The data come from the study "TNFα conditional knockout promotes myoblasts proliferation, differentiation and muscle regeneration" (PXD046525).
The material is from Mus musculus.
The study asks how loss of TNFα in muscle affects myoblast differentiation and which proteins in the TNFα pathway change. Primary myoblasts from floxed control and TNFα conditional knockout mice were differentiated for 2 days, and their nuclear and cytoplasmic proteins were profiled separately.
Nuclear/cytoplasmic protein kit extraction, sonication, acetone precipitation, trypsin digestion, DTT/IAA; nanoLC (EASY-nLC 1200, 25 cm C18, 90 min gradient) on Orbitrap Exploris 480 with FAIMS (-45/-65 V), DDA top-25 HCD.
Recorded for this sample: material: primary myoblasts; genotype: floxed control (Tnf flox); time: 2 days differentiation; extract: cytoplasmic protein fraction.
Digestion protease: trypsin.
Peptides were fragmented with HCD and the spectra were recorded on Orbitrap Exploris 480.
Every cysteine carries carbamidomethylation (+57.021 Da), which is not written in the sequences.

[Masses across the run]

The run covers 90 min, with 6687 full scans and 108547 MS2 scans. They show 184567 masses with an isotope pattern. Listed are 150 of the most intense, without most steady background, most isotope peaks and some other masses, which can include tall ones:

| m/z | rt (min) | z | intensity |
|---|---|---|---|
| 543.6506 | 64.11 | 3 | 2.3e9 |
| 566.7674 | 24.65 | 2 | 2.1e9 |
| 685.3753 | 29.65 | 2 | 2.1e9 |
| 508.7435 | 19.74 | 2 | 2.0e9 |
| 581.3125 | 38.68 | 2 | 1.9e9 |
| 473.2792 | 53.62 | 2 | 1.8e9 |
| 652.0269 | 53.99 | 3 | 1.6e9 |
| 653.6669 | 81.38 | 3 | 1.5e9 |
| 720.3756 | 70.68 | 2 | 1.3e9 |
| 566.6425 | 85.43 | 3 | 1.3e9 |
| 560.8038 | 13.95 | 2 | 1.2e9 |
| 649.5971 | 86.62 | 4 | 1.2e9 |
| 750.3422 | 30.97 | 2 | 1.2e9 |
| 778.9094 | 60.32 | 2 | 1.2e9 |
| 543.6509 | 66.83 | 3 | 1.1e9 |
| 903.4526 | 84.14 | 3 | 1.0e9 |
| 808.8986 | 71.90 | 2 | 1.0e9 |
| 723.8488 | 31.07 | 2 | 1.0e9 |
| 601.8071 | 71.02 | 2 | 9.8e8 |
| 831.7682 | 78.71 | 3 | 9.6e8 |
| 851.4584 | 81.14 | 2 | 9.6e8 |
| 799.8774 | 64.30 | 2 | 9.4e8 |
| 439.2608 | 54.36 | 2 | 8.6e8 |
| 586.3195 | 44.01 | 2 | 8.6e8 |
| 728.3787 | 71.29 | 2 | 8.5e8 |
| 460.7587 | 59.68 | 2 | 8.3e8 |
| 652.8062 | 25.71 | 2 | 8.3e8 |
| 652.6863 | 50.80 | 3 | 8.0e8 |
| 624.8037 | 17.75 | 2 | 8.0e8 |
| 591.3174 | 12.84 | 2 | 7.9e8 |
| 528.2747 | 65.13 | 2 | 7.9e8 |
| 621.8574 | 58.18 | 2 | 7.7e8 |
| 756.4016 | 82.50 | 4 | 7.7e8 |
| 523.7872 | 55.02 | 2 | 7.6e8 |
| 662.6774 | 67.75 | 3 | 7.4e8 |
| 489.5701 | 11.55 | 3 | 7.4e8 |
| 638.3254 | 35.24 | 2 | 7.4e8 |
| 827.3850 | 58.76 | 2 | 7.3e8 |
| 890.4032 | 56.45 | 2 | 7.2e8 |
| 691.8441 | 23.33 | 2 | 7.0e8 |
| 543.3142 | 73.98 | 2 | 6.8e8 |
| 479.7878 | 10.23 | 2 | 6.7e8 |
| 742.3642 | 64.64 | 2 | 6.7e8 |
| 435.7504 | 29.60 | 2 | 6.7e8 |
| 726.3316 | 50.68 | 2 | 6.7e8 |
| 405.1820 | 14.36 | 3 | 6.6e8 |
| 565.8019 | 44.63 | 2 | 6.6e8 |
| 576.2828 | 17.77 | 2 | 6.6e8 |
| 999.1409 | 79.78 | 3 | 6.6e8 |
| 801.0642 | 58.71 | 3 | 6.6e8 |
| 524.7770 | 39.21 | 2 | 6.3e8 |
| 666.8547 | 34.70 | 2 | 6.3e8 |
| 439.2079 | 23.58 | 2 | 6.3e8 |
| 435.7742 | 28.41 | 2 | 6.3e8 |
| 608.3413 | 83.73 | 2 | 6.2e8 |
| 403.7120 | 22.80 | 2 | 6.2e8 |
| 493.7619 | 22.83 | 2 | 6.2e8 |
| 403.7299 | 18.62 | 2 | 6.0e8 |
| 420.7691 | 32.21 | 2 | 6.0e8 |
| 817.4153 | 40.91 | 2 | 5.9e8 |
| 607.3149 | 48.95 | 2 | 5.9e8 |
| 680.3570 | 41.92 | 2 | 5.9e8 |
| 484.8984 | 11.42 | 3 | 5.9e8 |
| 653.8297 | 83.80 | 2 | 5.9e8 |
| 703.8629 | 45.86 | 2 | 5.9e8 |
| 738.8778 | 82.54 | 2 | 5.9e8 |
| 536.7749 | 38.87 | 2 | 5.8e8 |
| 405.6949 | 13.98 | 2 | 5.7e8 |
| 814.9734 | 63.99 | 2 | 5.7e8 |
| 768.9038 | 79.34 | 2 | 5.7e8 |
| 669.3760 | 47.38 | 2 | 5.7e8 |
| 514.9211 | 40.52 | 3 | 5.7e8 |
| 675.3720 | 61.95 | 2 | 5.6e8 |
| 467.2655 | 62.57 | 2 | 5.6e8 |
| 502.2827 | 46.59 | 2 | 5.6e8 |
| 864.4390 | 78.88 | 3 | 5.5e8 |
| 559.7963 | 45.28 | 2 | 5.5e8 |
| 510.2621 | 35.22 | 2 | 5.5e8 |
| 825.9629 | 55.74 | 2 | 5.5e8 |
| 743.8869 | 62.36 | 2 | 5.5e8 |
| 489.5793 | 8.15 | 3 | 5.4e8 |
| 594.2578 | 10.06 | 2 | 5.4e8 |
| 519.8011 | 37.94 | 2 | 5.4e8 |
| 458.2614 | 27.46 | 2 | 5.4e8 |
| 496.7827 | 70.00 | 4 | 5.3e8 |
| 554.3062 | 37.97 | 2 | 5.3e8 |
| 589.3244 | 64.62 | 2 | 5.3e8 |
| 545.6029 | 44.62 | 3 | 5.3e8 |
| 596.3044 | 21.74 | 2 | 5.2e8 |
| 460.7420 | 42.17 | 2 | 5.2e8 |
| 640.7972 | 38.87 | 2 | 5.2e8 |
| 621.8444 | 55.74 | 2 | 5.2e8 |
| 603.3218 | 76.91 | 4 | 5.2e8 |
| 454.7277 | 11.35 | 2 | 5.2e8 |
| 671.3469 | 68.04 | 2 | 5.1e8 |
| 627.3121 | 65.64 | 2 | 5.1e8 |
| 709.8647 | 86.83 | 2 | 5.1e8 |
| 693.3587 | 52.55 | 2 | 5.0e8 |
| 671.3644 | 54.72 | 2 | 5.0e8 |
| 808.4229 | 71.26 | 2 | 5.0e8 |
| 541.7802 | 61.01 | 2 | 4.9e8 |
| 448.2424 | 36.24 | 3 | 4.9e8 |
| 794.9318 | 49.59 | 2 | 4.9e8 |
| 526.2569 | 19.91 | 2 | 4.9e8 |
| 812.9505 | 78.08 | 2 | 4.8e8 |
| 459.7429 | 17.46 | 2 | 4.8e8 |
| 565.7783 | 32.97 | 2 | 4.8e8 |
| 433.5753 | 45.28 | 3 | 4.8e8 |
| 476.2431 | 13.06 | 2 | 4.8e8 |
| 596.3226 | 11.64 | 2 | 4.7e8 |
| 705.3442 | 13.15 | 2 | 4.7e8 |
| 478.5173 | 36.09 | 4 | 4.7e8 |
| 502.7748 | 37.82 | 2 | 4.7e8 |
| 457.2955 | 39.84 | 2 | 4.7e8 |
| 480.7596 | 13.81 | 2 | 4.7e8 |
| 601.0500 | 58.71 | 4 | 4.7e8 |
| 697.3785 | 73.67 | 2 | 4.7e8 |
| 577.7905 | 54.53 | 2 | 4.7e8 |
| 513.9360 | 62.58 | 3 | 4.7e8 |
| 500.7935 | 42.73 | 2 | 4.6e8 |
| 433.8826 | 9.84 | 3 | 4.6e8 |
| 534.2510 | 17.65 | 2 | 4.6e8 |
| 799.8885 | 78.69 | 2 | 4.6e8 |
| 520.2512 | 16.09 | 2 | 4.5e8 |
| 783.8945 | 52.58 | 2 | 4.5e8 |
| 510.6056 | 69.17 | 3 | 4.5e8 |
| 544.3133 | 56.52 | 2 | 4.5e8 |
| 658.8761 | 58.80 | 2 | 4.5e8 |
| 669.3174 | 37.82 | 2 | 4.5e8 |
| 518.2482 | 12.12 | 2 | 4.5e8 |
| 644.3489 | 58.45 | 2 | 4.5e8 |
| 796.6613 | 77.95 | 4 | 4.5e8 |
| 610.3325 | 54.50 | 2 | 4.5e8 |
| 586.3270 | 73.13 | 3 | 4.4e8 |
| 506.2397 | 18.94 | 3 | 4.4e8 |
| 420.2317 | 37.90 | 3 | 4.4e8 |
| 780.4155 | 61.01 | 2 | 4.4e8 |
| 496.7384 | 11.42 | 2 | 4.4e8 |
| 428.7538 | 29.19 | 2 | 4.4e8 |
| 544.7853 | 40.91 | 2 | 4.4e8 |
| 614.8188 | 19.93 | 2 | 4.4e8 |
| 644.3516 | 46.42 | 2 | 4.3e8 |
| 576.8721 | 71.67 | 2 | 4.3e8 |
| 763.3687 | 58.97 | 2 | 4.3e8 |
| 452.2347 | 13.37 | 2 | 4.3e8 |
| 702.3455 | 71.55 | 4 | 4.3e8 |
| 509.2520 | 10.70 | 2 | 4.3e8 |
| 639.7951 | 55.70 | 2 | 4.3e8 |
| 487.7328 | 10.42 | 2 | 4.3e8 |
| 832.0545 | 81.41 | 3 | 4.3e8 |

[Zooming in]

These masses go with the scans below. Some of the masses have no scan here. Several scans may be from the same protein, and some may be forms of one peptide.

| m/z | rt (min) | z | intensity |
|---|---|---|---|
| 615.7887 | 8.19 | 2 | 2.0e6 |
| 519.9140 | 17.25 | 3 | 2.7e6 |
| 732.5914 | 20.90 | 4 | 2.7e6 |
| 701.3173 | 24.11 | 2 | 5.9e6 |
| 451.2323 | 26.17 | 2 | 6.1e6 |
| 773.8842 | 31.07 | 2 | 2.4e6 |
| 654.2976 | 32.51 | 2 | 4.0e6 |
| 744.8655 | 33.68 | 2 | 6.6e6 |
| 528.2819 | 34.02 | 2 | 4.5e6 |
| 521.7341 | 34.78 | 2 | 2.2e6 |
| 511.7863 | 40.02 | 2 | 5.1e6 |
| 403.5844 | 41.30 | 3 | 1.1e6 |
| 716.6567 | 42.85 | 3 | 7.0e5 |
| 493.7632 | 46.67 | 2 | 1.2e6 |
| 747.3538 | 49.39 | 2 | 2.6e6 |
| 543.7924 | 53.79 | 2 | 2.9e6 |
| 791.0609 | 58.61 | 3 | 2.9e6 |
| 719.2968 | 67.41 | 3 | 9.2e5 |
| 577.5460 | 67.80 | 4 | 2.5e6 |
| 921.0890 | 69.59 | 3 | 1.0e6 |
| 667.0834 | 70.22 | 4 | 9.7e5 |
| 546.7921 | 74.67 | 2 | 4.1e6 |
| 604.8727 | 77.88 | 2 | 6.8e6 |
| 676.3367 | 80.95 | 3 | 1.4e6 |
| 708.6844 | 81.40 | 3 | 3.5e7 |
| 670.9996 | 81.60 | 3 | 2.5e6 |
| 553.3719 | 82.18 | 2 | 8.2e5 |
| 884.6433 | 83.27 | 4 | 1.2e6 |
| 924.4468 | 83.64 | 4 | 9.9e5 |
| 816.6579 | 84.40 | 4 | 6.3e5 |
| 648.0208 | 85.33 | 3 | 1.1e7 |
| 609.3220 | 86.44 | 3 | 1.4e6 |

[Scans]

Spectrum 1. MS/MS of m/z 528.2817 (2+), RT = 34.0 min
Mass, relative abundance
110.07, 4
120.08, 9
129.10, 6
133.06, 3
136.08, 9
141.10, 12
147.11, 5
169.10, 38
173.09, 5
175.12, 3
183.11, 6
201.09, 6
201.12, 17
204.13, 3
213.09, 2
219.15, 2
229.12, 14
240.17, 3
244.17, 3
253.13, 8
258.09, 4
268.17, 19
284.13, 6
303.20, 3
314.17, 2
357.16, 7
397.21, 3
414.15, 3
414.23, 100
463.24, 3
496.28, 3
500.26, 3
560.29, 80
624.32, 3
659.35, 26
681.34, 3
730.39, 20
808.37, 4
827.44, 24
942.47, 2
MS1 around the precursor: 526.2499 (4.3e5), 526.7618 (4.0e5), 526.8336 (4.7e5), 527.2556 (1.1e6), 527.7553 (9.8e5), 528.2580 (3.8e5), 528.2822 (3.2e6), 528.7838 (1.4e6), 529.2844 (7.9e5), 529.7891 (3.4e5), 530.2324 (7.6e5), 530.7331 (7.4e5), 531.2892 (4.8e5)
Matched peaks:
y1 +K 147.11
y2 +G 204.13
y3 +V 303.20
y4 +C 463.24
y5 +P 560.29
y6 +V 659.35
y7 +A 730.39
y8 +P 827.44
y8^2+ 414.23
y9 +D 942.47
b2 +LD 229.12
b4 +PA 397.21
b5 +V 496.28
y1-H2O 129.10
a2 201.12
int(PA-CO) 141.10
int(PA) 169.10
int(DP) 213.09
int(PC) 258.09
int(PAV) 268.17
int(DPA) 284.13
int(VPC) 357.16
Candidate peptides:
1. LDPAVPCVGK (prob. 0.99)

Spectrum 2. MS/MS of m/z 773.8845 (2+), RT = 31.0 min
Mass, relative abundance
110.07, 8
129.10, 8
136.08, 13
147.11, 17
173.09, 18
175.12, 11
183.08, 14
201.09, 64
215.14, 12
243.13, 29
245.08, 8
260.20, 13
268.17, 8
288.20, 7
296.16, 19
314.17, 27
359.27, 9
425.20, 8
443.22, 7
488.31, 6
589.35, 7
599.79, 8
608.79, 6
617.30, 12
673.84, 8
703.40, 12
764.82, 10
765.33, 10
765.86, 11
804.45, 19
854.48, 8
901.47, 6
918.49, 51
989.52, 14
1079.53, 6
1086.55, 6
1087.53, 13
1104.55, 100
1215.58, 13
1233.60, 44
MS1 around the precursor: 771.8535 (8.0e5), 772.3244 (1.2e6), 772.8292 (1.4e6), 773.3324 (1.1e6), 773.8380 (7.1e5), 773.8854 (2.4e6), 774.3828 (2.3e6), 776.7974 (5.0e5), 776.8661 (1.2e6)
Matched peaks:
y1 +K 147.11
y2 +L 260.20
y3 +V 359.27
y4 +E 488.31
y5 +T 589.35
y6 +N 703.40
y7 +T 804.45
y8 +N 918.49
y9 +A 989.52
y10 +N(deam) 1104.55
y11 +E 1233.60
y11^2+ 617.30
y12^2+ +L 673.84
b2 +EA 201.09
b3 +L 314.17
b4 +E 443.22
y1-H2O 129.10
y8-NH3 901.47
y10-H2O 1086.55
y10-NH3 1087.53
y11-H2O 1215.58
y11-NH3^2+ 608.79
b2-H2O 183.08
b3-H2O 296.16
b4-H2O 425.20
a2 173.09
int(LE-CO) 215.14
int(LE) 243.13
int(EN(deam)) 245.08
Candidate peptides:
1. EALEN(deam)ANTNTEVLK (prob. 0.99)

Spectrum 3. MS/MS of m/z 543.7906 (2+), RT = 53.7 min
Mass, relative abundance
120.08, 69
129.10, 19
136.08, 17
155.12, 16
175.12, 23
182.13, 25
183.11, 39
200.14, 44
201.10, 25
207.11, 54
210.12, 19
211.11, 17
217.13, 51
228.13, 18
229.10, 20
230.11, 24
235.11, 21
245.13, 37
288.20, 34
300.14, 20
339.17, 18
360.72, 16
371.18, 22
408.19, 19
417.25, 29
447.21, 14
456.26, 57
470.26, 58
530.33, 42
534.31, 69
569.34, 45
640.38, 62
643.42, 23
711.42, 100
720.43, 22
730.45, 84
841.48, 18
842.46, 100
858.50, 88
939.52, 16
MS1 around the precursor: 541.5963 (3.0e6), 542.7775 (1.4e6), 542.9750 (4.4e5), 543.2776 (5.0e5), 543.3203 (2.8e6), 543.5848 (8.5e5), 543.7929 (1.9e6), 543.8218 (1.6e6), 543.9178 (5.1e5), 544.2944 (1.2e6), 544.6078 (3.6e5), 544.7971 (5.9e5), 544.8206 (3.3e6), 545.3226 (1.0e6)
Matched peaks:
y1 +R 175.12
y4 +SPP 456.26
y5 +I 569.34
y6 +A 640.38
y7 +A 711.42
y8 +M 842.46
y9 +P 939.52
y9^2+ 470.26
b2 +FP 245.13
b4 +MA 447.21
a2 217.13
int(PM-CO) 201.10
int(PM) 229.10
int(PMA) 300.14
int(PMAA) 371.18
immonium F 120.08
Candidate peptides:
1. FPMAAISPPR (prob. 0.99)
Probable second peptide in the scan: QVQSLLELR [z=2] - b2 228.13, y2 288.20, y3 417.25, y4 530.33, y5 643.42, y6 730.45, y7 858.50

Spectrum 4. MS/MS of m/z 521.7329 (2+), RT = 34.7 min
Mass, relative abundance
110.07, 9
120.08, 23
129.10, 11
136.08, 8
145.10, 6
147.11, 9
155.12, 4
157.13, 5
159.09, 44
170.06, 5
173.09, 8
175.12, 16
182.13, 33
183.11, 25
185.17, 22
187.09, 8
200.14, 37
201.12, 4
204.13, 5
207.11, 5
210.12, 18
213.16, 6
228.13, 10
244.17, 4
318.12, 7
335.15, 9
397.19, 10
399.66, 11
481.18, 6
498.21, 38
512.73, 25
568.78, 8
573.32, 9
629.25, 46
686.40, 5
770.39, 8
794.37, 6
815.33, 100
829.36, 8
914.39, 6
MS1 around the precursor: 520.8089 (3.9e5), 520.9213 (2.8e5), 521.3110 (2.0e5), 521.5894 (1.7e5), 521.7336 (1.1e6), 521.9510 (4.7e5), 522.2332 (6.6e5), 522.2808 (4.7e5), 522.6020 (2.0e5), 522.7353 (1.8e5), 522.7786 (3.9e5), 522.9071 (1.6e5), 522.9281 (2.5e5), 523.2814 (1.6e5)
Matched peaks:
y1 +R 175.12
y2 +C 335.15
y3 +Y 498.21
y4 +M 629.25
y5 +W 815.33
b2 +QV 228.13
y2-NH3 318.12
y3-NH3 481.18
y5-NH3^2+ 399.66
b2-H2O 210.12
b3-NH3 397.19
a2 200.14
p-H2O^2+ 512.73
immonium Y 136.08
immonium W 159.09
Candidate peptides:
1. QVWMYCR (prob. 0.99)

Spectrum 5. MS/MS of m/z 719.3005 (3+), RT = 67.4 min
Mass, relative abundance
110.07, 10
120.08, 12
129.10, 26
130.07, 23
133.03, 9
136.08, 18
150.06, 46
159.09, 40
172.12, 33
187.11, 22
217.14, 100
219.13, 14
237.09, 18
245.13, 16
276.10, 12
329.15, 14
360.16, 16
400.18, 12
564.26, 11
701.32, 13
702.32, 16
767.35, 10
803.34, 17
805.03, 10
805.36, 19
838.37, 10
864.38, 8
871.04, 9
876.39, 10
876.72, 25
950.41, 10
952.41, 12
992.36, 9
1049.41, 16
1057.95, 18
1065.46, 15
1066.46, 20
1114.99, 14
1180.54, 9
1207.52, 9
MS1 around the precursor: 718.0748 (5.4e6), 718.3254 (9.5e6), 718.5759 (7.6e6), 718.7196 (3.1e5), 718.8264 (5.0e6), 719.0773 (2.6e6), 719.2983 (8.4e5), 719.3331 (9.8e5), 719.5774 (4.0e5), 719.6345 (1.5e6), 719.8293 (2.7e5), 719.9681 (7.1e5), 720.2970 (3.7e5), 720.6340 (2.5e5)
Matched peaks:
y1 +M 150.06
y2 +S 237.09
b8 992.36
b13^2+ 803.34
y3-H2O 276.10
immonium W 159.09
Candidate peptides:
1. KEEEDDDMKELENWAGSM (prob. 0.60)
Probable second peptide in the scan: MIDVNALTDKECDWLNSYHQTCR [z=4] - b2 245.13, b3 360.16, y4 564.26, y5 701.32, y8 1065.46

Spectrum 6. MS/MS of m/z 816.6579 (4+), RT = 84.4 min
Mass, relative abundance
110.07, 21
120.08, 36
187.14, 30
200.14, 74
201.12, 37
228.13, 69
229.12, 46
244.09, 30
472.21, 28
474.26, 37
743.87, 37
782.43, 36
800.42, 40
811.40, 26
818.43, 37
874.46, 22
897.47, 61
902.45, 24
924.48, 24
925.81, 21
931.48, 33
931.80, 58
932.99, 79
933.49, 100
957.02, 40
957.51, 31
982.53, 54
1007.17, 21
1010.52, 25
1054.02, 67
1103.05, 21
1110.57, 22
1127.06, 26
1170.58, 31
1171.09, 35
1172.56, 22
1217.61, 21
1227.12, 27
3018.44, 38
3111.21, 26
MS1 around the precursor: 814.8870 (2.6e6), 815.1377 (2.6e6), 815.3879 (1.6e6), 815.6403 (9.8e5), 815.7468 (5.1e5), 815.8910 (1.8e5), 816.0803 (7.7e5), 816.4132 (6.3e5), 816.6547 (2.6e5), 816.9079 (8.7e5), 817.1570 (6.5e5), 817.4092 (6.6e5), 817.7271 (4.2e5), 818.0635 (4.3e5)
Matched peaks:
y13^2+ 782.43
y15^2+ +TE 897.47
y16^2+ +A 932.99
y17^2+ +V 982.53
y19^2+ +CE 1127.06
y20^2+ +S 1170.58
y21^2+ +L 1227.12
y24^3+ +PLE 931.48
b2 +VE 229.12
b4 +QD 472.21
b8 924.48
y26-NH3 3018.44
a2 201.12
immonium H 110.07
y16^2+ iso1 933.49
Candidate peptides:
1. VEQDPLELSCEVATETVQHTHLSVSWLR (prob. 0.90)

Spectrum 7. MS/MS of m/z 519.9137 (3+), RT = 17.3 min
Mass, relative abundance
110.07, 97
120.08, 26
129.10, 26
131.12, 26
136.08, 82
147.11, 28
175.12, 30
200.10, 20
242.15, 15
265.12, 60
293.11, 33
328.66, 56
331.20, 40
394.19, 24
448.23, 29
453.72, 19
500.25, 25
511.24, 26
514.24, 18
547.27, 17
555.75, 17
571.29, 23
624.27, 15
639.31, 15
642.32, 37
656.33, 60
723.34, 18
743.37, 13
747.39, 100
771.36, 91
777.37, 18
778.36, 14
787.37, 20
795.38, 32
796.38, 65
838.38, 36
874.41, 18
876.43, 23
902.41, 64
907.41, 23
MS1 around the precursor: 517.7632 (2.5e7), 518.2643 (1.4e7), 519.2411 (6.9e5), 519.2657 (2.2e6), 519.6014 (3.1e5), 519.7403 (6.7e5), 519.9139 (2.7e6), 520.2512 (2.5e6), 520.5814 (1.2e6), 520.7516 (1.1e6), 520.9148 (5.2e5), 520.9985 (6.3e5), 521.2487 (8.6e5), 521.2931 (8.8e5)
Matched peaks:
y1 +R 175.12
y3 +IC 448.23
y5 +HA 656.33
y6 +M 787.37
y6^2+ 394.19
b4 500.25
b5 +A 571.29
b6 +A 642.32
b7 +E 771.36
b8 +M 902.41
b10^2+ +HA 555.75
y5-NH3 639.31
a7 743.37
a8 874.41
p-NH3^3+ 514.24
immonium H 110.07
Candidate peptides:
1. REVDAAEMHAICR (prob. 0.99)
Probable second peptide in the scan: YESLTDPSK [z=2] - y1 147.11, b2 293.11, y3 331.20, y5 547.27, y7 747.39, y8 876.43

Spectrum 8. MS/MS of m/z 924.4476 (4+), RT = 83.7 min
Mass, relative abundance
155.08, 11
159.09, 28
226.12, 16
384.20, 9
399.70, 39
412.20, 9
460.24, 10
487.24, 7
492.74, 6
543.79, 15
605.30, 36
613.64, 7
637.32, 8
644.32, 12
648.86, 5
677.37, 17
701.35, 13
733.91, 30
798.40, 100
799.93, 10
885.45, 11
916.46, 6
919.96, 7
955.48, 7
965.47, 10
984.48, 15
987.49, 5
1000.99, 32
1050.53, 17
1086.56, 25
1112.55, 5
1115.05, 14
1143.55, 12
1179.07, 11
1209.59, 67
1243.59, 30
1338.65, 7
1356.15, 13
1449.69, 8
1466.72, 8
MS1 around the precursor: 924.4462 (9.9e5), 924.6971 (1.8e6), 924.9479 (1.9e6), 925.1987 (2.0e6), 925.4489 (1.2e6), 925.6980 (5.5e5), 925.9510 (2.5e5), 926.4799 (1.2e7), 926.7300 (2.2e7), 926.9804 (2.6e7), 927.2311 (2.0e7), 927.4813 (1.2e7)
Matched peaks:
y6 605.30
b6 701.35
b26-NH3^2+ 1243.59
Candidate peptides:
1. LEKSDQSSTEDSGKPTGGNSGKPTGGDSGKPTEAGSNK as its M+2 isotope (prob. 0.45)

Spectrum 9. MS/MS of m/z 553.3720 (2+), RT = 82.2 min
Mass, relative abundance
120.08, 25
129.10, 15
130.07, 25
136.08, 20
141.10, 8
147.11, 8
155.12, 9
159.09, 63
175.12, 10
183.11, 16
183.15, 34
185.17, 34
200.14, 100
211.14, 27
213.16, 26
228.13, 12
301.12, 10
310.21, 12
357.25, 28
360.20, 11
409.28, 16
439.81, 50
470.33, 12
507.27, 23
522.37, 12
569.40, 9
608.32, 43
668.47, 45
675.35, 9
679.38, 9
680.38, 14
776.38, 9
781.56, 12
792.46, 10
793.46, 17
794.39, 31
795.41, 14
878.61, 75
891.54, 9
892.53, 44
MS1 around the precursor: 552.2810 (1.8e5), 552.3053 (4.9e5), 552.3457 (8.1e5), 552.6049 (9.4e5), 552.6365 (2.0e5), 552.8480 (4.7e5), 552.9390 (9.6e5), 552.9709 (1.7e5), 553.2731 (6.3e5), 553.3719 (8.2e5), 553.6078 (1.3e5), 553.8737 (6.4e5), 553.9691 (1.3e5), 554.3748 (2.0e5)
Matched peaks:
y1 +K 147.11
y3 +PL 357.25
y4 +L 470.33
y5 +V 569.40
y6 +V 668.47
y7 +I 781.56
y8 +P 878.61
y8^2+ 439.81
b2 +NI 228.13
y1-H2O 129.10
a2 200.14
int(PIV) 310.21
int(PIVV) 409.28
int(PIVVL) 522.37
Candidate peptides:
1. NIPIVVLPLK (prob. 0.99)

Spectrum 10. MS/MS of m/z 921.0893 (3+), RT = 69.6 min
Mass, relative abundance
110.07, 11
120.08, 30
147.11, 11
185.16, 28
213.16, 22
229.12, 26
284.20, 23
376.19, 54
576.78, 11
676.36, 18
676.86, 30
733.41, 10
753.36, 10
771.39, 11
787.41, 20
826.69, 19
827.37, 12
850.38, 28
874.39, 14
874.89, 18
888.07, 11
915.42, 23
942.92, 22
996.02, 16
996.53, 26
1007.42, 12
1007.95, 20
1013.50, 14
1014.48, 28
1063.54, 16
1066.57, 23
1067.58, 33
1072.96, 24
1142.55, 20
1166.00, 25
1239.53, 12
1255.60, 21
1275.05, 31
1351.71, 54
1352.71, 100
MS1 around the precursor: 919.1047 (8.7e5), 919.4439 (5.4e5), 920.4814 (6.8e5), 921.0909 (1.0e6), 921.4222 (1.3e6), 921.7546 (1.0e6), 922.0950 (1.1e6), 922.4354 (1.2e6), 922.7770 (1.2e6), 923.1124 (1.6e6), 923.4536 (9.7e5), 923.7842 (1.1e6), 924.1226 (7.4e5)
Matched peaks:
y6 753.36
y16^2+ 942.92
y17^2+ +E 1007.42
y18^2+ +M 1072.96
y19^2+ +W 1166.00
y20^2+ +F 1239.53
y20^3+ 826.69
y21^2+ +A 1275.05
b2 +VI 213.16
b3 +A 284.20
b8 1014.48
b14^2+ 874.39
a2 185.16
p-NH3^3+ 915.42
immonium H 110.07
immonium F 120.08
b14^2+ iso1 874.89
Candidate peptides:
1. VIAFWMEHSHDQEHGGFFTCLGR (prob. 0.90)

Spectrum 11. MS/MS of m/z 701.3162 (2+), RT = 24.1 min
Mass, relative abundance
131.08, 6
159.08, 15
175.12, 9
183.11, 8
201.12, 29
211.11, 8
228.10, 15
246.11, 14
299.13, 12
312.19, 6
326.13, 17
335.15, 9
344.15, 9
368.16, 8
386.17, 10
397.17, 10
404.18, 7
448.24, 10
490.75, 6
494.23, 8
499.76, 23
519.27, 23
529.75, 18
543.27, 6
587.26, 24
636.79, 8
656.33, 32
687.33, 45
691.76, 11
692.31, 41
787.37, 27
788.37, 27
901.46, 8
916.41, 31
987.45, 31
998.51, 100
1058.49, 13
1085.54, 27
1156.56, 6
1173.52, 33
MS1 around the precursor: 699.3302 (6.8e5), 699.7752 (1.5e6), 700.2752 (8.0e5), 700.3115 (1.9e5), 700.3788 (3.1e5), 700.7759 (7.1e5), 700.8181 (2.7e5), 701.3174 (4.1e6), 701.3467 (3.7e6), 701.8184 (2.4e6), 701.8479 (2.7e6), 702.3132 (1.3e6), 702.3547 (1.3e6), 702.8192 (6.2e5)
Compared with scan 7, this peptide measures about 156.10 Da lighter. Shared peaks include that scan's y1, y3, y5 and y6. Moved by the same mass: scan 7's b4 to 344.15 (b3 here).
Matched peaks:
y1 +R 175.12
y2 +C 335.15
y3 +I 448.24
y4 +A 519.27
y5 +H 656.33
y6 +M 787.37
y7 +E 916.41
y8 +A 987.45
y8^2+ 494.23
y9 +A 1058.49
y9^2+ 529.75
y10 +D 1173.52
y10^2+ 587.26
y11^2+ +V 636.79
b3 +EVD 344.15
b2-H2O 211.11
b3-H2O 326.13
b4-H2O 397.17
a2 201.12
p-H2O^2+ 692.31
Candidate peptides:
1. EVDAAEMHAICR (prob. 0.99)
Probable second peptide in the scan: SASASPLTPCSAPR [z=2] - b2 159.08, b3 246.11, b5 404.18, y6 687.33, y7 788.37, y8 901.46, y9 998.51, y10 1085.54

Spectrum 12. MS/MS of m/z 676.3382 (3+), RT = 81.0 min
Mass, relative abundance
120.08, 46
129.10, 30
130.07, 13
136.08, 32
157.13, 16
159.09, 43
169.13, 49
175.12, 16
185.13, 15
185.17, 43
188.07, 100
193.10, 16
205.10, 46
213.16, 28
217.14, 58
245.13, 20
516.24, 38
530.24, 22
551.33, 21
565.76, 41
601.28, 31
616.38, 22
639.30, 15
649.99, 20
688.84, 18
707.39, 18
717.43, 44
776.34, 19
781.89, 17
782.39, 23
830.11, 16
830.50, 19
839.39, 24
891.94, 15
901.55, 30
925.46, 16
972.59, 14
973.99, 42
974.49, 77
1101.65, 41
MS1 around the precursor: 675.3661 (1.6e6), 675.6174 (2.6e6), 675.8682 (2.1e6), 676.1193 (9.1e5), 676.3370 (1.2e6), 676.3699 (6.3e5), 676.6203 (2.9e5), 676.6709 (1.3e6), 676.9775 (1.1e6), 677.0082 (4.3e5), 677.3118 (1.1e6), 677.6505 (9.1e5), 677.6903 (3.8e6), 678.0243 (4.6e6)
Matched peaks:
y5 707.39
y9 1101.65
y9^2+ 551.33
y14^2+ 781.89
y16^2+ +GY 891.94
b2 +LM 245.13
y1-H2O 129.10
a2 217.14
immonium F 120.08
immonium Y 136.08
y14^2+ iso1 782.39
Candidate peptides:
1. LMGYSDSGDPALLHLFYK (prob. 0.60)

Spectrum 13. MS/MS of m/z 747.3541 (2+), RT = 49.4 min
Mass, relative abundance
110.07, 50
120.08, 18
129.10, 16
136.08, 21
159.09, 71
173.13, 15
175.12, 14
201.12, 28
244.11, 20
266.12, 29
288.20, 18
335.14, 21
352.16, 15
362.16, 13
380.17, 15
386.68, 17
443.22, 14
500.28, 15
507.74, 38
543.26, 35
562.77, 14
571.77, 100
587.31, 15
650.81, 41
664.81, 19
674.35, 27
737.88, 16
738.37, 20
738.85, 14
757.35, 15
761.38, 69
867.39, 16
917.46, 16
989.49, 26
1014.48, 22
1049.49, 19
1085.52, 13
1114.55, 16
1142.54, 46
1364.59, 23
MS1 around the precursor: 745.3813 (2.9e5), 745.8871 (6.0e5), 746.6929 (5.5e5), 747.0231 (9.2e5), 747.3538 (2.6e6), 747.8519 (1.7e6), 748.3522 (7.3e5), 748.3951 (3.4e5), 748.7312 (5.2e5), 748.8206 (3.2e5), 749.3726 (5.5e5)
Matched peaks:
y2 +WF 352.16
y10 1114.55
b2 +HQ 266.12
b3 +N 380.17
b7^2+ 386.68
b8^2+ +L 443.22
b9 +E 1014.48
b9^2+ 507.74
b10 +A 1085.52
b10^2+ 543.26
b11 +G 1142.54
b11^2+ 571.77
b12^2+ +W 664.81
b3-H2O 362.16
b11-H2O^2+ 562.77
int(GW) 244.11
immonium H 110.07
immonium F 120.08
immonium W 159.09
Candidate peptides:
1. HQNPGHTLEAGWF (prob. 0.99)

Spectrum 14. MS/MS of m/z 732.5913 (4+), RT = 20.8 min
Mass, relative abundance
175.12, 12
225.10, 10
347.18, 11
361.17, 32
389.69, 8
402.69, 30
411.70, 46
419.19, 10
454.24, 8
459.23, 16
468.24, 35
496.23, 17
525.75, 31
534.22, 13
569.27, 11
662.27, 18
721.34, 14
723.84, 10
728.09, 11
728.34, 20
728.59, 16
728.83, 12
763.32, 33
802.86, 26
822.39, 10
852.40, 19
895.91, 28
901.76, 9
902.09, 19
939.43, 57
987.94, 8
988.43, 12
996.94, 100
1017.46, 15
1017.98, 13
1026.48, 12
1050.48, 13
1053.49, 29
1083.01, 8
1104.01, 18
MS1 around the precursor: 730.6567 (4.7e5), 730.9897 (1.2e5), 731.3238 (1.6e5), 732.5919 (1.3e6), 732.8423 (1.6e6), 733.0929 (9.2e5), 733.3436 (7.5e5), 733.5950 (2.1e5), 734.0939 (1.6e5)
Matched peaks:
y1 +R 175.12
y3 +ED 419.19
y4 +D 534.22
y5 +Q 662.27
y6 +T 763.32
y14^2+ 802.86
y15^2+ +V 852.40
y16^2+ +S 895.91
y18^2+ +DS 996.94
y19^2+ +L 1053.49
y20^2+ +T 1104.01
y24^3+ 901.76
b2 +SH 225.10
b4 +RD 496.23
b6 +PQ 721.34
b6^2+ 361.17
b7 +T 822.39
b7^2+ 411.70
b8^2+ +L 468.24
b9^2+ +D 525.75
b10^2+ +S 569.27
b19^2+ 1026.48
b20^2+ +L 1083.01
y18-H2O^2+ 987.94
y18-NH3^2+ 988.43
b7-H2O^2+ 402.69
b8-H2O^2+ 459.23
b19-H2O^2+ 1017.46
p-H2O^4+ 728.09
p-NH3^4+ 728.34
p-NH3^4+ iso1 728.59
p-NH3^4+ iso2 728.83
y24^3+ iso1 902.09
Candidate peptides:
1. SHRDPQTLDSSVGRPEDSSLTQDEDR (prob. 0.99)

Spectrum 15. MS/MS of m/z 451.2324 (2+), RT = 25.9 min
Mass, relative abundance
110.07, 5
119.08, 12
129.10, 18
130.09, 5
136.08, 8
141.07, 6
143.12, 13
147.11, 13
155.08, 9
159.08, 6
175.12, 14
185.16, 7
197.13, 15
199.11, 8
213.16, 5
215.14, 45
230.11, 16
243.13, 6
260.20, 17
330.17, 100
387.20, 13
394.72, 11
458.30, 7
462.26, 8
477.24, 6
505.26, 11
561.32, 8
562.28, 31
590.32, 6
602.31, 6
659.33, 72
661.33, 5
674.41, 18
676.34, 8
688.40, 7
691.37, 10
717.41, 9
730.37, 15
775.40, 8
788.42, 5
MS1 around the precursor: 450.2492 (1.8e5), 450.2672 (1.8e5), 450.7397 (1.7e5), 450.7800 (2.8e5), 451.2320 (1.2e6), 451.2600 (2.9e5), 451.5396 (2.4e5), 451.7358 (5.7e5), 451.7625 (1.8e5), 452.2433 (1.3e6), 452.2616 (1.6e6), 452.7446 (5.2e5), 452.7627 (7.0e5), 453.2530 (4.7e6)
Matched peaks:
y1 +R 175.12
y4 +CLG 505.26
y5 +G 562.28
y6 +P 659.33
y6^2+ 330.17
b2 +EL 243.13
a2 215.14
int(PG) 155.08
Candidate peptides:
1. ELPGCLGR (prob. 0.95)

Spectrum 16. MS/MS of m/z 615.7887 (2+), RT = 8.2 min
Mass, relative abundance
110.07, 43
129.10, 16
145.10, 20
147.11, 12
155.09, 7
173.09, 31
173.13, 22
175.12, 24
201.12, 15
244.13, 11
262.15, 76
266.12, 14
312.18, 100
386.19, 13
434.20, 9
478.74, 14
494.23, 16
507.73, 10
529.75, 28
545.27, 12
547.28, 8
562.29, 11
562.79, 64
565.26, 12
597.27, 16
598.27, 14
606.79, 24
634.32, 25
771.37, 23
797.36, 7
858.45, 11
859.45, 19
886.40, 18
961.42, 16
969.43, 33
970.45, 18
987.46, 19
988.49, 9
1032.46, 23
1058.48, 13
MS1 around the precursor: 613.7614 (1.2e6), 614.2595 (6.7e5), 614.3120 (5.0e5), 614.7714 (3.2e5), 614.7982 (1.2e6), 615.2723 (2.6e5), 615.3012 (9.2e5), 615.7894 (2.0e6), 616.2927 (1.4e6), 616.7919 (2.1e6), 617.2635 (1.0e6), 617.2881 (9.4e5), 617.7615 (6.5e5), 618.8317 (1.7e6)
Matched peaks:
y1 +R 175.12
y2 +S 262.15
y4 +GD 434.20
y5 +L 547.28
y6 +S 634.32
y7 +H 771.37
y7^2+ 386.19
y8 +D 886.40
y9^2+ +T 494.23
y10 +A 1058.48
y10^2+ 529.75
y11^2+ +A 565.26
b2 +TA 173.09
b3 +A 244.13
b10 969.43
a2 145.10
p-H2O^2+ 606.79
int(SL-CO) 173.13
int(SL) 201.12
immonium H 110.07
Candidate peptides:
1. TAATDHSLGDSR (prob. 0.99)

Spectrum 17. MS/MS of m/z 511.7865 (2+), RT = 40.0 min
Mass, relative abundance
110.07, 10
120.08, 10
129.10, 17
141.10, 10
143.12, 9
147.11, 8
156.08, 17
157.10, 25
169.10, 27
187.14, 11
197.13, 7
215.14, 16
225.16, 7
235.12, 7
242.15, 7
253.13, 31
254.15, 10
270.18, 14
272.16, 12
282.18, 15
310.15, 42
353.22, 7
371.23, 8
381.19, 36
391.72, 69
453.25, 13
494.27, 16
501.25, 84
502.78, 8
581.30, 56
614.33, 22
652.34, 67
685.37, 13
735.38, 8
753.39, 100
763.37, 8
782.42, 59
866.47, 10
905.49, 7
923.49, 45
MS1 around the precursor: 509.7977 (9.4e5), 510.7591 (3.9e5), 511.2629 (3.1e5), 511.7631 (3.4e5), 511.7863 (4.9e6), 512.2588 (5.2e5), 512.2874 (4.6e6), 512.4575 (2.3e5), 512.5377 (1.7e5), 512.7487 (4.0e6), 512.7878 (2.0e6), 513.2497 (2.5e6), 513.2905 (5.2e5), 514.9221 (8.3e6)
Matched peaks:
y1 +H 156.08
y2 +P 253.13
y3 +G 310.15
y4 +A 381.19
y5 +L 494.27
y6 +S 581.30
y7 +A 652.34
y8 +T 753.39
y9 +L 866.47
y10 +G 923.49
b2 +VG 157.10
b3 +L 270.18
b4 +T 371.23
y2-H2O 235.12
y8-H2O 735.38
y10-H2O^2+ 453.25
b4-H2O 353.22
a2 129.10
p-H2O^2+ 502.78
int(LT-CO) 187.14
int(LT-H2O) 197.13
int(LT) 215.14
int(LAG) 242.15
int(GLT) 272.16
immonium H 110.07
Candidate peptides:
1. VGLTASLAGPH (prob. 0.99)

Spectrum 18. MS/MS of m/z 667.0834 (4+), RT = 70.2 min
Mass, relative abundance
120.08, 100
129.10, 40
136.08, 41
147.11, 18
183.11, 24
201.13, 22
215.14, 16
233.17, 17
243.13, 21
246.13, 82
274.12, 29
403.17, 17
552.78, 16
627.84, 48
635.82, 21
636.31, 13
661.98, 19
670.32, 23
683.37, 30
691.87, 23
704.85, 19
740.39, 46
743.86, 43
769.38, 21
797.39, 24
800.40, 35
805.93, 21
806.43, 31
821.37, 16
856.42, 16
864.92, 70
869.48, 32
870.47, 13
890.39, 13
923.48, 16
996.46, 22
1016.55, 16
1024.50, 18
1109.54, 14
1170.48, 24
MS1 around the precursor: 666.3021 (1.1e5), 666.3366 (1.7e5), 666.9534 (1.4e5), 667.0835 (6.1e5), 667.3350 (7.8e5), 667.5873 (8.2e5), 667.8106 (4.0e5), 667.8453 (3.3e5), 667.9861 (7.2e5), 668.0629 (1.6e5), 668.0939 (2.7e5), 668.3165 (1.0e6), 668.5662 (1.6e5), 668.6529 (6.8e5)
Matched peaks:
y6 740.39
y10^2+ 627.84
y11^2+ +Q 691.87
y13^2+ +DL 805.93
b8 821.37
b11 +SFD 1170.48
y11-NH3^2+ 683.37
y14-H2O^2+ 870.47
b9-H2O 890.39
immonium F 120.08
immonium Y 136.08
y13^2+ iso1 806.43
Candidate peptides:
1. TPGVTYSDSFDLQCIIKPHYPAR (prob. 0.90)

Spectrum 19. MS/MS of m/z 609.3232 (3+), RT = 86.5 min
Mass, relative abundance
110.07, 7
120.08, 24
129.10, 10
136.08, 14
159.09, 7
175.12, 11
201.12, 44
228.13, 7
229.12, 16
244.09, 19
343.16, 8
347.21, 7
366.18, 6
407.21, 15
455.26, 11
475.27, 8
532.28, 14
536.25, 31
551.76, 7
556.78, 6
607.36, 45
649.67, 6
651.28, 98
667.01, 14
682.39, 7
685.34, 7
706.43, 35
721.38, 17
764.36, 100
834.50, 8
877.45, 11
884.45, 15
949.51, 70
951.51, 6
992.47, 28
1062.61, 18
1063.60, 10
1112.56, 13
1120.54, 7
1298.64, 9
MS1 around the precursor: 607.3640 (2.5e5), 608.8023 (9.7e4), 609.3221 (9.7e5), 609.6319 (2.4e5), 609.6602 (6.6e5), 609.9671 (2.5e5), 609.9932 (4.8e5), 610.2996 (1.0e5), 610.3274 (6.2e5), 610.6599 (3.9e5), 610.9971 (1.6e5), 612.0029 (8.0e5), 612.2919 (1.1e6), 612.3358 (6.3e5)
Matched peaks:
y1 +R 175.12
y3 +TM 407.21
y4 +E 536.25
y5 +D 651.28
y6 +I 764.36
y7 +I 877.45
y8 +D 992.47
y9 +Q 1120.54
b3 +KAF 347.21
b5 +FL 607.36
b6 +V 706.43
b7 +Q 834.50
b8 +D 949.51
b8^2+ 475.27
b9 +I 1062.61
y9-H2O^2+ 551.76
int(VQ) 228.13
int(QD) 244.09
int(VQD) 343.16
int(AFF) 366.18
immonium F 120.08
Candidate peptides:
1. KAFFLVQDIIDETMR (prob. 0.99)
Probable second peptide in the scan: DLTQAWDLYYHVFR [z=3] - b2 229.12, y5 721.38, y6 884.45, y8 1112.56, y9 1298.64

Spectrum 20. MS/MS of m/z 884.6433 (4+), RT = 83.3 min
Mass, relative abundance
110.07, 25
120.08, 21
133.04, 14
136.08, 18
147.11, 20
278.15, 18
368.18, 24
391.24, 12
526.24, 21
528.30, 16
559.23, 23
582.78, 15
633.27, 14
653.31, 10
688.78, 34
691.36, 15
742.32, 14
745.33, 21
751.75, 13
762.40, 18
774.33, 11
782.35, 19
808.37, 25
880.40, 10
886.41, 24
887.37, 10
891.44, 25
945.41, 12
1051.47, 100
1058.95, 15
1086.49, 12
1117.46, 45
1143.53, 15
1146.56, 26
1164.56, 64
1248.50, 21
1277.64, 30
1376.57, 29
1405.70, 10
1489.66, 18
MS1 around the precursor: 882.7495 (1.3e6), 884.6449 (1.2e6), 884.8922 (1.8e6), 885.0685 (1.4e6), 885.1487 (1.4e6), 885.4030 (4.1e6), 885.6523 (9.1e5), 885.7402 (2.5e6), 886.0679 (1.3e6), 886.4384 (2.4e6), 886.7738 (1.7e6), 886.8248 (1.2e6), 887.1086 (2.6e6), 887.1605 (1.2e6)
Matched peaks:
y1 +K 147.11
y2 +M 278.15
y9 1146.56
b13^2+ 742.32
b19^2+ 1058.95
immonium H 110.07
immonium F 120.08
immonium C(cam) 133.04
immonium Y 136.08
Candidate peptides:
1. HSGWDPEHGGLFYFQDADGLCPTQLEWNMK (prob. 0.60)

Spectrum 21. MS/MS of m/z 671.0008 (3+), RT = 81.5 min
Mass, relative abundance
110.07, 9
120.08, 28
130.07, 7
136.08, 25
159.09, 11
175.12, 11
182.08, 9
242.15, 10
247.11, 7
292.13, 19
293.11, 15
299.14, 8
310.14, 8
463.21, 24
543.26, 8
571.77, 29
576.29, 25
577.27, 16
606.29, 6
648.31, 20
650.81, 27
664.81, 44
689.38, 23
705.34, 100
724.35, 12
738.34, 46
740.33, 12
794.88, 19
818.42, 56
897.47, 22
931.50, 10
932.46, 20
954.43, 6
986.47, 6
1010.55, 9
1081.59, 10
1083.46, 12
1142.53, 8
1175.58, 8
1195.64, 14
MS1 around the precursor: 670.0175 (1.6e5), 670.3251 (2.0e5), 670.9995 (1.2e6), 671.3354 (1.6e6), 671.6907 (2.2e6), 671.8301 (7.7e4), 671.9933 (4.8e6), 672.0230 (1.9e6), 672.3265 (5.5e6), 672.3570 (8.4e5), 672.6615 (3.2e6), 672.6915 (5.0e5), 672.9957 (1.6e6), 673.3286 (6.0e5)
Relative to scan 13, this peptide measures about 517.29 Da heavier. Recurring here: that scan's b10^2+, b11, b11^2+ and b12^2+.
Matched peaks:
y1 +Y 182.08
y2 +Q 310.14
b10^2+ 543.26
b11 +G 1142.53
b11^2+ 571.77
b12^2+ +W 664.81
b13^2+ +F 738.34
b14^2+ +L 794.88
y2-H2O 292.13
y2-NH3 293.11
immonium H 110.07
immonium F 120.08
immonium Y 136.08
immonium W 159.09
Candidate peptides:
1. HQNPGHTLEAGWFLLQY (prob. 0.90)

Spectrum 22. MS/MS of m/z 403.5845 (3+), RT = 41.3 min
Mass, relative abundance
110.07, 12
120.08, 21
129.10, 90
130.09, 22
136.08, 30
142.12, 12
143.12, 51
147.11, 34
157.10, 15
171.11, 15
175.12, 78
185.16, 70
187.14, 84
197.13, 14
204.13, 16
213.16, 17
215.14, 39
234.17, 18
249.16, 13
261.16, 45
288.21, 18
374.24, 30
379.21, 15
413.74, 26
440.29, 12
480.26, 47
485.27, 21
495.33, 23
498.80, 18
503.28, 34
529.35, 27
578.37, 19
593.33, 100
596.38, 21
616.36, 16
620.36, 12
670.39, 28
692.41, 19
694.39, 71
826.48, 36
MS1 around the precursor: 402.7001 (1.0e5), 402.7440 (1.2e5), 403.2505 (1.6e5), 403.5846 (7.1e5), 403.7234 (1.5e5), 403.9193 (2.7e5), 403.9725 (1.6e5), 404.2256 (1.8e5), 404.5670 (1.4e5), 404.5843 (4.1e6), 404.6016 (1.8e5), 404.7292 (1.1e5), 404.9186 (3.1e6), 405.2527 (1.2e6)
Matched peaks:
y1 +K 147.11
y2 +G 204.13
y3 +G 261.16
y4 +L 374.24
b2 +LG 171.11
y1-H2O 129.10
y1-NH3 130.09
a2 143.12
Candidate peptides:
1. LGINLLGGPLGGK (prob. 0.90)

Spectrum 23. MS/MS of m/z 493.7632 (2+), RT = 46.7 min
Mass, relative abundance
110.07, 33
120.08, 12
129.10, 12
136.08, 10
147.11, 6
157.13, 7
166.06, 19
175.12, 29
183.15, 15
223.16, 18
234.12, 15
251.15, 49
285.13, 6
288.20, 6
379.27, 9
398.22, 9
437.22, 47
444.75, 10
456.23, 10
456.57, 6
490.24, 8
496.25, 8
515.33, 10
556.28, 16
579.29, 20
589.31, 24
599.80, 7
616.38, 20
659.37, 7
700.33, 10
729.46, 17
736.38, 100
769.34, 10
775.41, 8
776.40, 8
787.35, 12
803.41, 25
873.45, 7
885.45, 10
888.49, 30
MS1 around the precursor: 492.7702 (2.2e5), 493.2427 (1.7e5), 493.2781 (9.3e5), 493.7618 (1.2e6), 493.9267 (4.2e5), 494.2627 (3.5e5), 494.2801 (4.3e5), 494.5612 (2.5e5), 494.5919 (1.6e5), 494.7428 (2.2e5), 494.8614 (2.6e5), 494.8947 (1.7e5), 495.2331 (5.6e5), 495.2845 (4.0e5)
Matched peaks:
y1 +R 175.12
y3 +WE 490.24
y4 +V 589.31
y5 +F 736.38
y6^2+ +H 437.22
b2 +LH 251.15
b3 +F 398.22
a2 223.16
int(HF) 285.13
immonium H 110.07
immonium F 120.08
Candidate peptides:
1. LHFVWER (prob. 0.99)

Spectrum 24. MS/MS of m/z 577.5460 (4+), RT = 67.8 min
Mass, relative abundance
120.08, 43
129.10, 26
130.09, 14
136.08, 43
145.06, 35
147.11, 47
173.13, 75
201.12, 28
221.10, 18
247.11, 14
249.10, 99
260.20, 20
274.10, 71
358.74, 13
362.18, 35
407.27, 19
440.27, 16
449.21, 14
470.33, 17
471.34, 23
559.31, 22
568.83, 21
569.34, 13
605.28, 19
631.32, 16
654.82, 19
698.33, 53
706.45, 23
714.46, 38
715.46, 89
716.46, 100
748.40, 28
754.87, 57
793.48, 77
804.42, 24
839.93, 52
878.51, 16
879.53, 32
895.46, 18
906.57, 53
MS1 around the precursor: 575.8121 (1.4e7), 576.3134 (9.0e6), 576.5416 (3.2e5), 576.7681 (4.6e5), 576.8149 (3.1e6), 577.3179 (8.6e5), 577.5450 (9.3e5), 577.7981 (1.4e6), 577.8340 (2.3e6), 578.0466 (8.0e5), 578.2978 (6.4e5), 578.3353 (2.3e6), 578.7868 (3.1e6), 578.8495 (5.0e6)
Matched peaks:
y10^2+ 605.28
y11^2+ +V 654.82
y12^2+ +S 698.33
y13^2+ +L 754.87
y14^2+ +V 804.42
y15^2+ +A 839.93
b2 +TV 201.12
a2 173.13
Candidate peptides:
1. TVEDAIAVLSVAEEADRHPER (prob. 0.90)

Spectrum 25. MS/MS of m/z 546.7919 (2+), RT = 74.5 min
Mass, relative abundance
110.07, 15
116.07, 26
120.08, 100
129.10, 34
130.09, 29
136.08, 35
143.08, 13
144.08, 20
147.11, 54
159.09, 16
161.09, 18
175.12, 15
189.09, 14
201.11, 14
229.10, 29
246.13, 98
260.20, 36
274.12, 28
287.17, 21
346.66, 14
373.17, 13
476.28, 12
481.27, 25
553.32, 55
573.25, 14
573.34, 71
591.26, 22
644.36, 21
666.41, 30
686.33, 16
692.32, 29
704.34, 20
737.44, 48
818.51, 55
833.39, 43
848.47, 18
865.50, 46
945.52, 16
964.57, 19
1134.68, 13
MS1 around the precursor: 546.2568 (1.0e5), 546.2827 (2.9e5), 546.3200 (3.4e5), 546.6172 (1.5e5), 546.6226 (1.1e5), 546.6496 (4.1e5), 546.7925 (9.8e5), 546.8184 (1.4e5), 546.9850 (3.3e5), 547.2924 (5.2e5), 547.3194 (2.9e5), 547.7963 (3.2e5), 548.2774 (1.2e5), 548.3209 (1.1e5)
Matched peaks: nothing assigned
Candidate peptides: none found
Part of the spectrum fits: STTTIGLVQALGAHLR [z=3] - y1 175.12, b2 189.09, y5 553.32, y6 666.41, y7 737.44, y8 865.50, y9 964.57, y11 1134.68

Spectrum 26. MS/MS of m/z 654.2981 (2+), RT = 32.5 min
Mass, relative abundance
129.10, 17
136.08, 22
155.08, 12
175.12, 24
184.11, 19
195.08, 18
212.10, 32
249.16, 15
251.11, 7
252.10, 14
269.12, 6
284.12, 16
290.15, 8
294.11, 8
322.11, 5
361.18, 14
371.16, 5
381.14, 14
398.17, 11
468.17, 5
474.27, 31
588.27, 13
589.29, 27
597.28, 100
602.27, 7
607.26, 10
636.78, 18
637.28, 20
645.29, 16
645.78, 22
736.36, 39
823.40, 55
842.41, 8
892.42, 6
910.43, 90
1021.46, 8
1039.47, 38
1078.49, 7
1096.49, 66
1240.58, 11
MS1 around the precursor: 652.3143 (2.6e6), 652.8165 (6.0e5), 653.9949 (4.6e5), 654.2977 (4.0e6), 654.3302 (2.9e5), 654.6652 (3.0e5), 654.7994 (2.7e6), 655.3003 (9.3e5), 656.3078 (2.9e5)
Matched peaks:
y1 +R 175.12
y2 +D 290.15
y3 +A 361.18
y4 +L 474.27
y5 +D 589.29
y6 +F 736.36
y7 +S 823.40
y8 +S 910.43
y9 +E 1039.47
y10 +G 1096.49
y11^2+ +P 597.28
b2 +NP 212.10
b3 +G 269.12
b4 +E 398.17
y8-H2O 892.42
y9-H2O 1021.46
y10-H2O 1078.49
y11-H2O^2+ 588.27
b2-NH3 195.08
b3-H2O 251.11
b3-NH3 252.10
b4-NH3 381.14
b5-NH3 468.17
a2 184.11
p-H2O^2+ 645.29
p-NH3^2+ 645.78
int(PG) 155.08
int(PGE) 284.12
int(PGES) 371.16
Candidate peptides:
1. NPGESSFDLADR (prob. 0.99)

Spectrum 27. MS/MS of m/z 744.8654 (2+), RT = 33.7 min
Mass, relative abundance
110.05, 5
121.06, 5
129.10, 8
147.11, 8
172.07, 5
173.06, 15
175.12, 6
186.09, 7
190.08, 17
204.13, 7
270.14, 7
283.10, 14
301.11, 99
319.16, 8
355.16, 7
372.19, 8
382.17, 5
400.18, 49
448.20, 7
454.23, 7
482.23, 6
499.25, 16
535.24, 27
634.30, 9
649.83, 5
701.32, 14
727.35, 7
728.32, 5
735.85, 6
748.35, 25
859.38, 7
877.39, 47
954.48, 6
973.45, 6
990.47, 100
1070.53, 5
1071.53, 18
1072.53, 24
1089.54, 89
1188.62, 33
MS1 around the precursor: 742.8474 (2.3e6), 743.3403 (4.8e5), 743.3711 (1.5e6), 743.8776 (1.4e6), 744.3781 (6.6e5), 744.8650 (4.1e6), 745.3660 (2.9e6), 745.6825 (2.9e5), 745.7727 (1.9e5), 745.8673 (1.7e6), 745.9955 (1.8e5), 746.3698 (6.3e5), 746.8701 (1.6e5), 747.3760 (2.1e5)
Matched peaks:
y1 +K 147.11
y2 +G 204.13
y3 +D 319.16
y4 +E 448.20
y5 +S 535.24
y6 +V 634.30
y7 +N 748.35
y8 +E 877.39
y9 +L 990.47
y10 +V 1089.54
y11 +V 1188.62
b2 +DG 173.06
b3 +Q 301.11
b4 +V 400.18
b5 +V 499.25
b9 954.48
y1-H2O 129.10
y8-H2O 859.38
y9-NH3 973.45
y10-H2O 1071.53
b3-H2O 283.10
b4-H2O 382.17
b5-NH3 482.23
a4 372.19
p-H2O^2+ 735.85
int(GQ) 186.09
y10-H2O iso1 1072.53
Candidate peptides:
1. DGQVVLENVSEDGK (prob. 0.99)

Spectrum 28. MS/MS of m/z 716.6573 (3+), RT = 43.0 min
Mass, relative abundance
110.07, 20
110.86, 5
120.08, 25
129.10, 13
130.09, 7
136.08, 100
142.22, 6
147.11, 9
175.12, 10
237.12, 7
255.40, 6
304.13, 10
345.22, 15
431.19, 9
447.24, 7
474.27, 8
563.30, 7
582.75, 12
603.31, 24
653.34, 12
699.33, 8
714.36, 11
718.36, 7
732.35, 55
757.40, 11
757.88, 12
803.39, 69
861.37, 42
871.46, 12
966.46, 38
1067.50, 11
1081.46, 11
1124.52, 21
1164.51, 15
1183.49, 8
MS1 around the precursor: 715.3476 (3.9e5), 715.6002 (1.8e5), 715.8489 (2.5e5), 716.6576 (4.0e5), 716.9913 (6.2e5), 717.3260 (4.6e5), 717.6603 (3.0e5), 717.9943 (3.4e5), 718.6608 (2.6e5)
Matched peaks:
y1 +R 175.12
y3 +GL 345.22
y4 +E 474.27
y5 +E 603.31
y6 +E 732.35
y7 +A 803.39
y8 +Y 966.46
y9 +T 1067.50
y10 +G 1124.52
b8 861.37
b8^2+ 431.19
b10 +YG 1081.46
b11-H2O 1164.51
b11-H2O^2+ 582.75
immonium H 110.07
immonium F 120.08
immonium Y 136.08
Candidate peptides:
1. TTHSSAFEYGTYAEEEGLR (prob. 0.99)

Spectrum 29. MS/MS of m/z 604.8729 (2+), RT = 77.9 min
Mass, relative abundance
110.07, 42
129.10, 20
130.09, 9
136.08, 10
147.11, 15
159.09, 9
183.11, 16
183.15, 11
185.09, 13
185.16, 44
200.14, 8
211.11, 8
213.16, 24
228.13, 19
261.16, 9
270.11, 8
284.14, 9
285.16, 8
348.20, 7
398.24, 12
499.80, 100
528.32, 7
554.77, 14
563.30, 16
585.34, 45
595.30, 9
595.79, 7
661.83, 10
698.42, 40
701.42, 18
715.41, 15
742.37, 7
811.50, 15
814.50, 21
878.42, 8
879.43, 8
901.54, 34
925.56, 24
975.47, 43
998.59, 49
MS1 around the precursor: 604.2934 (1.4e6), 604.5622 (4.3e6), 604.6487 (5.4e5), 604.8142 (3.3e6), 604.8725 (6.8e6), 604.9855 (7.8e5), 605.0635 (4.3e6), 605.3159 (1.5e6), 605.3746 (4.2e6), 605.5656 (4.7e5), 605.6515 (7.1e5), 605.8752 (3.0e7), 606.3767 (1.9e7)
Matched peaks:
y1 +K 147.11
y3 +GG 261.16
y6 +GPL 528.32
y7 +G 585.34
y8 +L 698.42
y9 +L 811.50
b4 398.24
y1-H2O 129.10
y1-NH3 130.09
int(LGG) 228.13
int(GIN) 285.16
Candidate peptides:
1. LGINLLGGPLGGK (prob. 0.99)

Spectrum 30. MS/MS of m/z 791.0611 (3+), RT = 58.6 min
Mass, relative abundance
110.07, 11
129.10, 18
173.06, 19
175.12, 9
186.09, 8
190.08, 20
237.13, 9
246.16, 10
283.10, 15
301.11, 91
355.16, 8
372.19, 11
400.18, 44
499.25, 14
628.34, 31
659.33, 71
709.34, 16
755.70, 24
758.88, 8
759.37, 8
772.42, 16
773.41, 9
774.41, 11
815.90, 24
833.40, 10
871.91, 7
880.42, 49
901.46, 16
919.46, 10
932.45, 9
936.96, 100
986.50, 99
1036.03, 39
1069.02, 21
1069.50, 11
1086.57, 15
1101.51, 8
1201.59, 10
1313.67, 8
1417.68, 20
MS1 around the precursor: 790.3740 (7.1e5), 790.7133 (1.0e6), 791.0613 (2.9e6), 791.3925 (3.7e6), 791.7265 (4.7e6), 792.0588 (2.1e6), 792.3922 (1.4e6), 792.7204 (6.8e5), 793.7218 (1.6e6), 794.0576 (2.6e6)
Relative to scan 27, the neutral mass is about 882.45 Da heavier. Shared peaks include scan 27's b2, b3, b4 and b5. Shifted by that mass: scan 27's y2 to 1086.57 (y10 here), y5 to 1417.68 (y13 here).
Matched peaks:
y1 +R 175.12
y6 659.33
y7 +L 772.42
y8 +E 901.46
y10 +GK 1086.57
y13 +SED 1417.68
y13^2+ 709.34
y14^2+ +V 758.88
y15^2+ +N 815.90
y16^2+ +E 880.42
y17^2+ +L 936.96
y18^2+ +V 986.50
y19^2+ +V 1036.03
b2 +DG 173.06
b3 +Q 301.11
b4 +V 400.18
b5 +V 499.25
y16-NH3^2+ 871.91
b3-H2O 283.10
a4 372.19
int(GQ) 186.09
Candidate peptides:
1. DGQVVLENVSEDGKELPGCLGR (prob. 0.99)

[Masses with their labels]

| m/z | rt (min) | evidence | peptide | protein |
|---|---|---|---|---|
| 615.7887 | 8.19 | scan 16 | TAATDHSLGDSR | Tgoln1 (or a close relative) |
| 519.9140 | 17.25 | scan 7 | REVDAAEMHAICR | Sod3 |
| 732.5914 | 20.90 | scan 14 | SHRDPQTLDSSVGRPEDSSLTQDEDR | Csf1 |
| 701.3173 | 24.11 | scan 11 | EVDAAEMHAICR | Sod3 |
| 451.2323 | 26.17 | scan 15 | ELPGCLGR | Renbp |
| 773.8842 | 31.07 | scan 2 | EALEN(deam)ANTNTEVLK | Chmp4b |
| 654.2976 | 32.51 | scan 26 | NPGESSFDLADR | Sod3 |
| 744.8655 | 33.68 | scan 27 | DGQVVLENVSEDGK | Renbp |
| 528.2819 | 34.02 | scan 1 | LDPAVPCVGK | Nek9 |
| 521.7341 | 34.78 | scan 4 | QVWMYCR | Renbp |
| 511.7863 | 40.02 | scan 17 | VGLTASLAGPH | Sod3 |
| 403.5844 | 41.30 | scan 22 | LGINLLGGPLGGK | Nek9 |
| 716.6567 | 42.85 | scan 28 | TTHSSAFEYGTYAEEEGLR | Igsf3 |
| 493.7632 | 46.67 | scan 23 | LHFVWER | Mgat2 |
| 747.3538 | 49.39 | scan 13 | HQNPGHTLEAGWF | Renbp |
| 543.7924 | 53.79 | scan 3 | FPMAAISPPR | Mgat2 |
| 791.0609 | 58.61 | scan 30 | DGQVVLENVSEDGKELPGCLGR | Renbp |
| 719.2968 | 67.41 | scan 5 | KEEEDDDMKELENWAGSM (uncertain) | Chmp4b, if the peptide is right |
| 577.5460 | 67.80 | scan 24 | TVEDAIAVLSVAEEADRHPER | Ccdc124 |
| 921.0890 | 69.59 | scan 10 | VIAFWMEHSHDQEHGGFFTCLGR | Renbp |
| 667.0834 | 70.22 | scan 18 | TPGVTYSDSFDLQCIIKPHYPAR | Igsf3 |
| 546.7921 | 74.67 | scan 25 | unknown | - |
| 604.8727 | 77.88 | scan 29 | LGINLLGGPLGGK | Nek9 |
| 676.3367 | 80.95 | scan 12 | LMGYSDSGDPALLHLFYK (uncertain) | Renbp, if the peptide is right |
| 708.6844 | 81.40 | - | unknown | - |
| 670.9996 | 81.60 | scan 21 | HQNPGHTLEAGWFLLQY | Renbp |
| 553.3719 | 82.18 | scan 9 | NIPIVVLPLK | Igsf3 |
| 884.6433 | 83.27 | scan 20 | HSGWDPEHGGLFYFQDADGLCPTQLEWNMK (uncertain) | Renbp, if the peptide is right |
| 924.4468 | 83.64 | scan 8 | LEKSDQSSTEDSGKPTGGNSGKPTGGDSGKPTEAGSNK as its M+2 isotope (only a guess) | Tgoln1, if the peptide is right |
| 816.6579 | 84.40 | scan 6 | VEQDPLELSCEVATETVQHTHLSVSWLR | Igsf3 |
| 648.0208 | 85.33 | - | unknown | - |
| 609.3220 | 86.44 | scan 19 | KAFFLVQDIIDETMR | Csf1 |

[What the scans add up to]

- Scans 1, 22 and 29: 2 peptides of Serine/threonine-protein kinase Nek9 (Nek9, Q8K1R7). These scans cover residues 638-650 and 879-888 of its 984 residues.
- Scans 3 and 23: 2 peptides of Alpha-1,6-mannosyl-glycoprotein 2-beta-N-acetylglucosaminyltransferase (Mgat2, Q921V5). These scans cover residues 233-239 and 412-421 of its 442 residues.
- Scans 4, 10, 13, 15, 21, 27 and 30: 7 peptides of N-acylglucosamine 2-epimerase (Renbp, P82343). These scans cover residues 22-44, 61-67 and 221-259 of its 419 residues. Scans 12 and 20 may belong here too.
- Scans 6, 9, 18 and 28: 4 peptides of Immunoglobulin superfamily member 3 (Igsf3, Q6ZQA6). These scans cover residues 158-185, 399-408, 553-575 and 733-751 of its 1194 residues.
- Scans 7, 11, 17 and 26: 4 peptides of Extracellular superoxide dismutase [Cu-Zn] (Sod3, O09164). These scans cover residues 21-32, 66-78 and 175-185 of its 251 residues.
- Scans 14 and 19: 2 peptides of Macrophage colony-stimulating factor 1 (Csf1, P07141). These scans cover residues 84-98 and 521-546 of its 552 residues.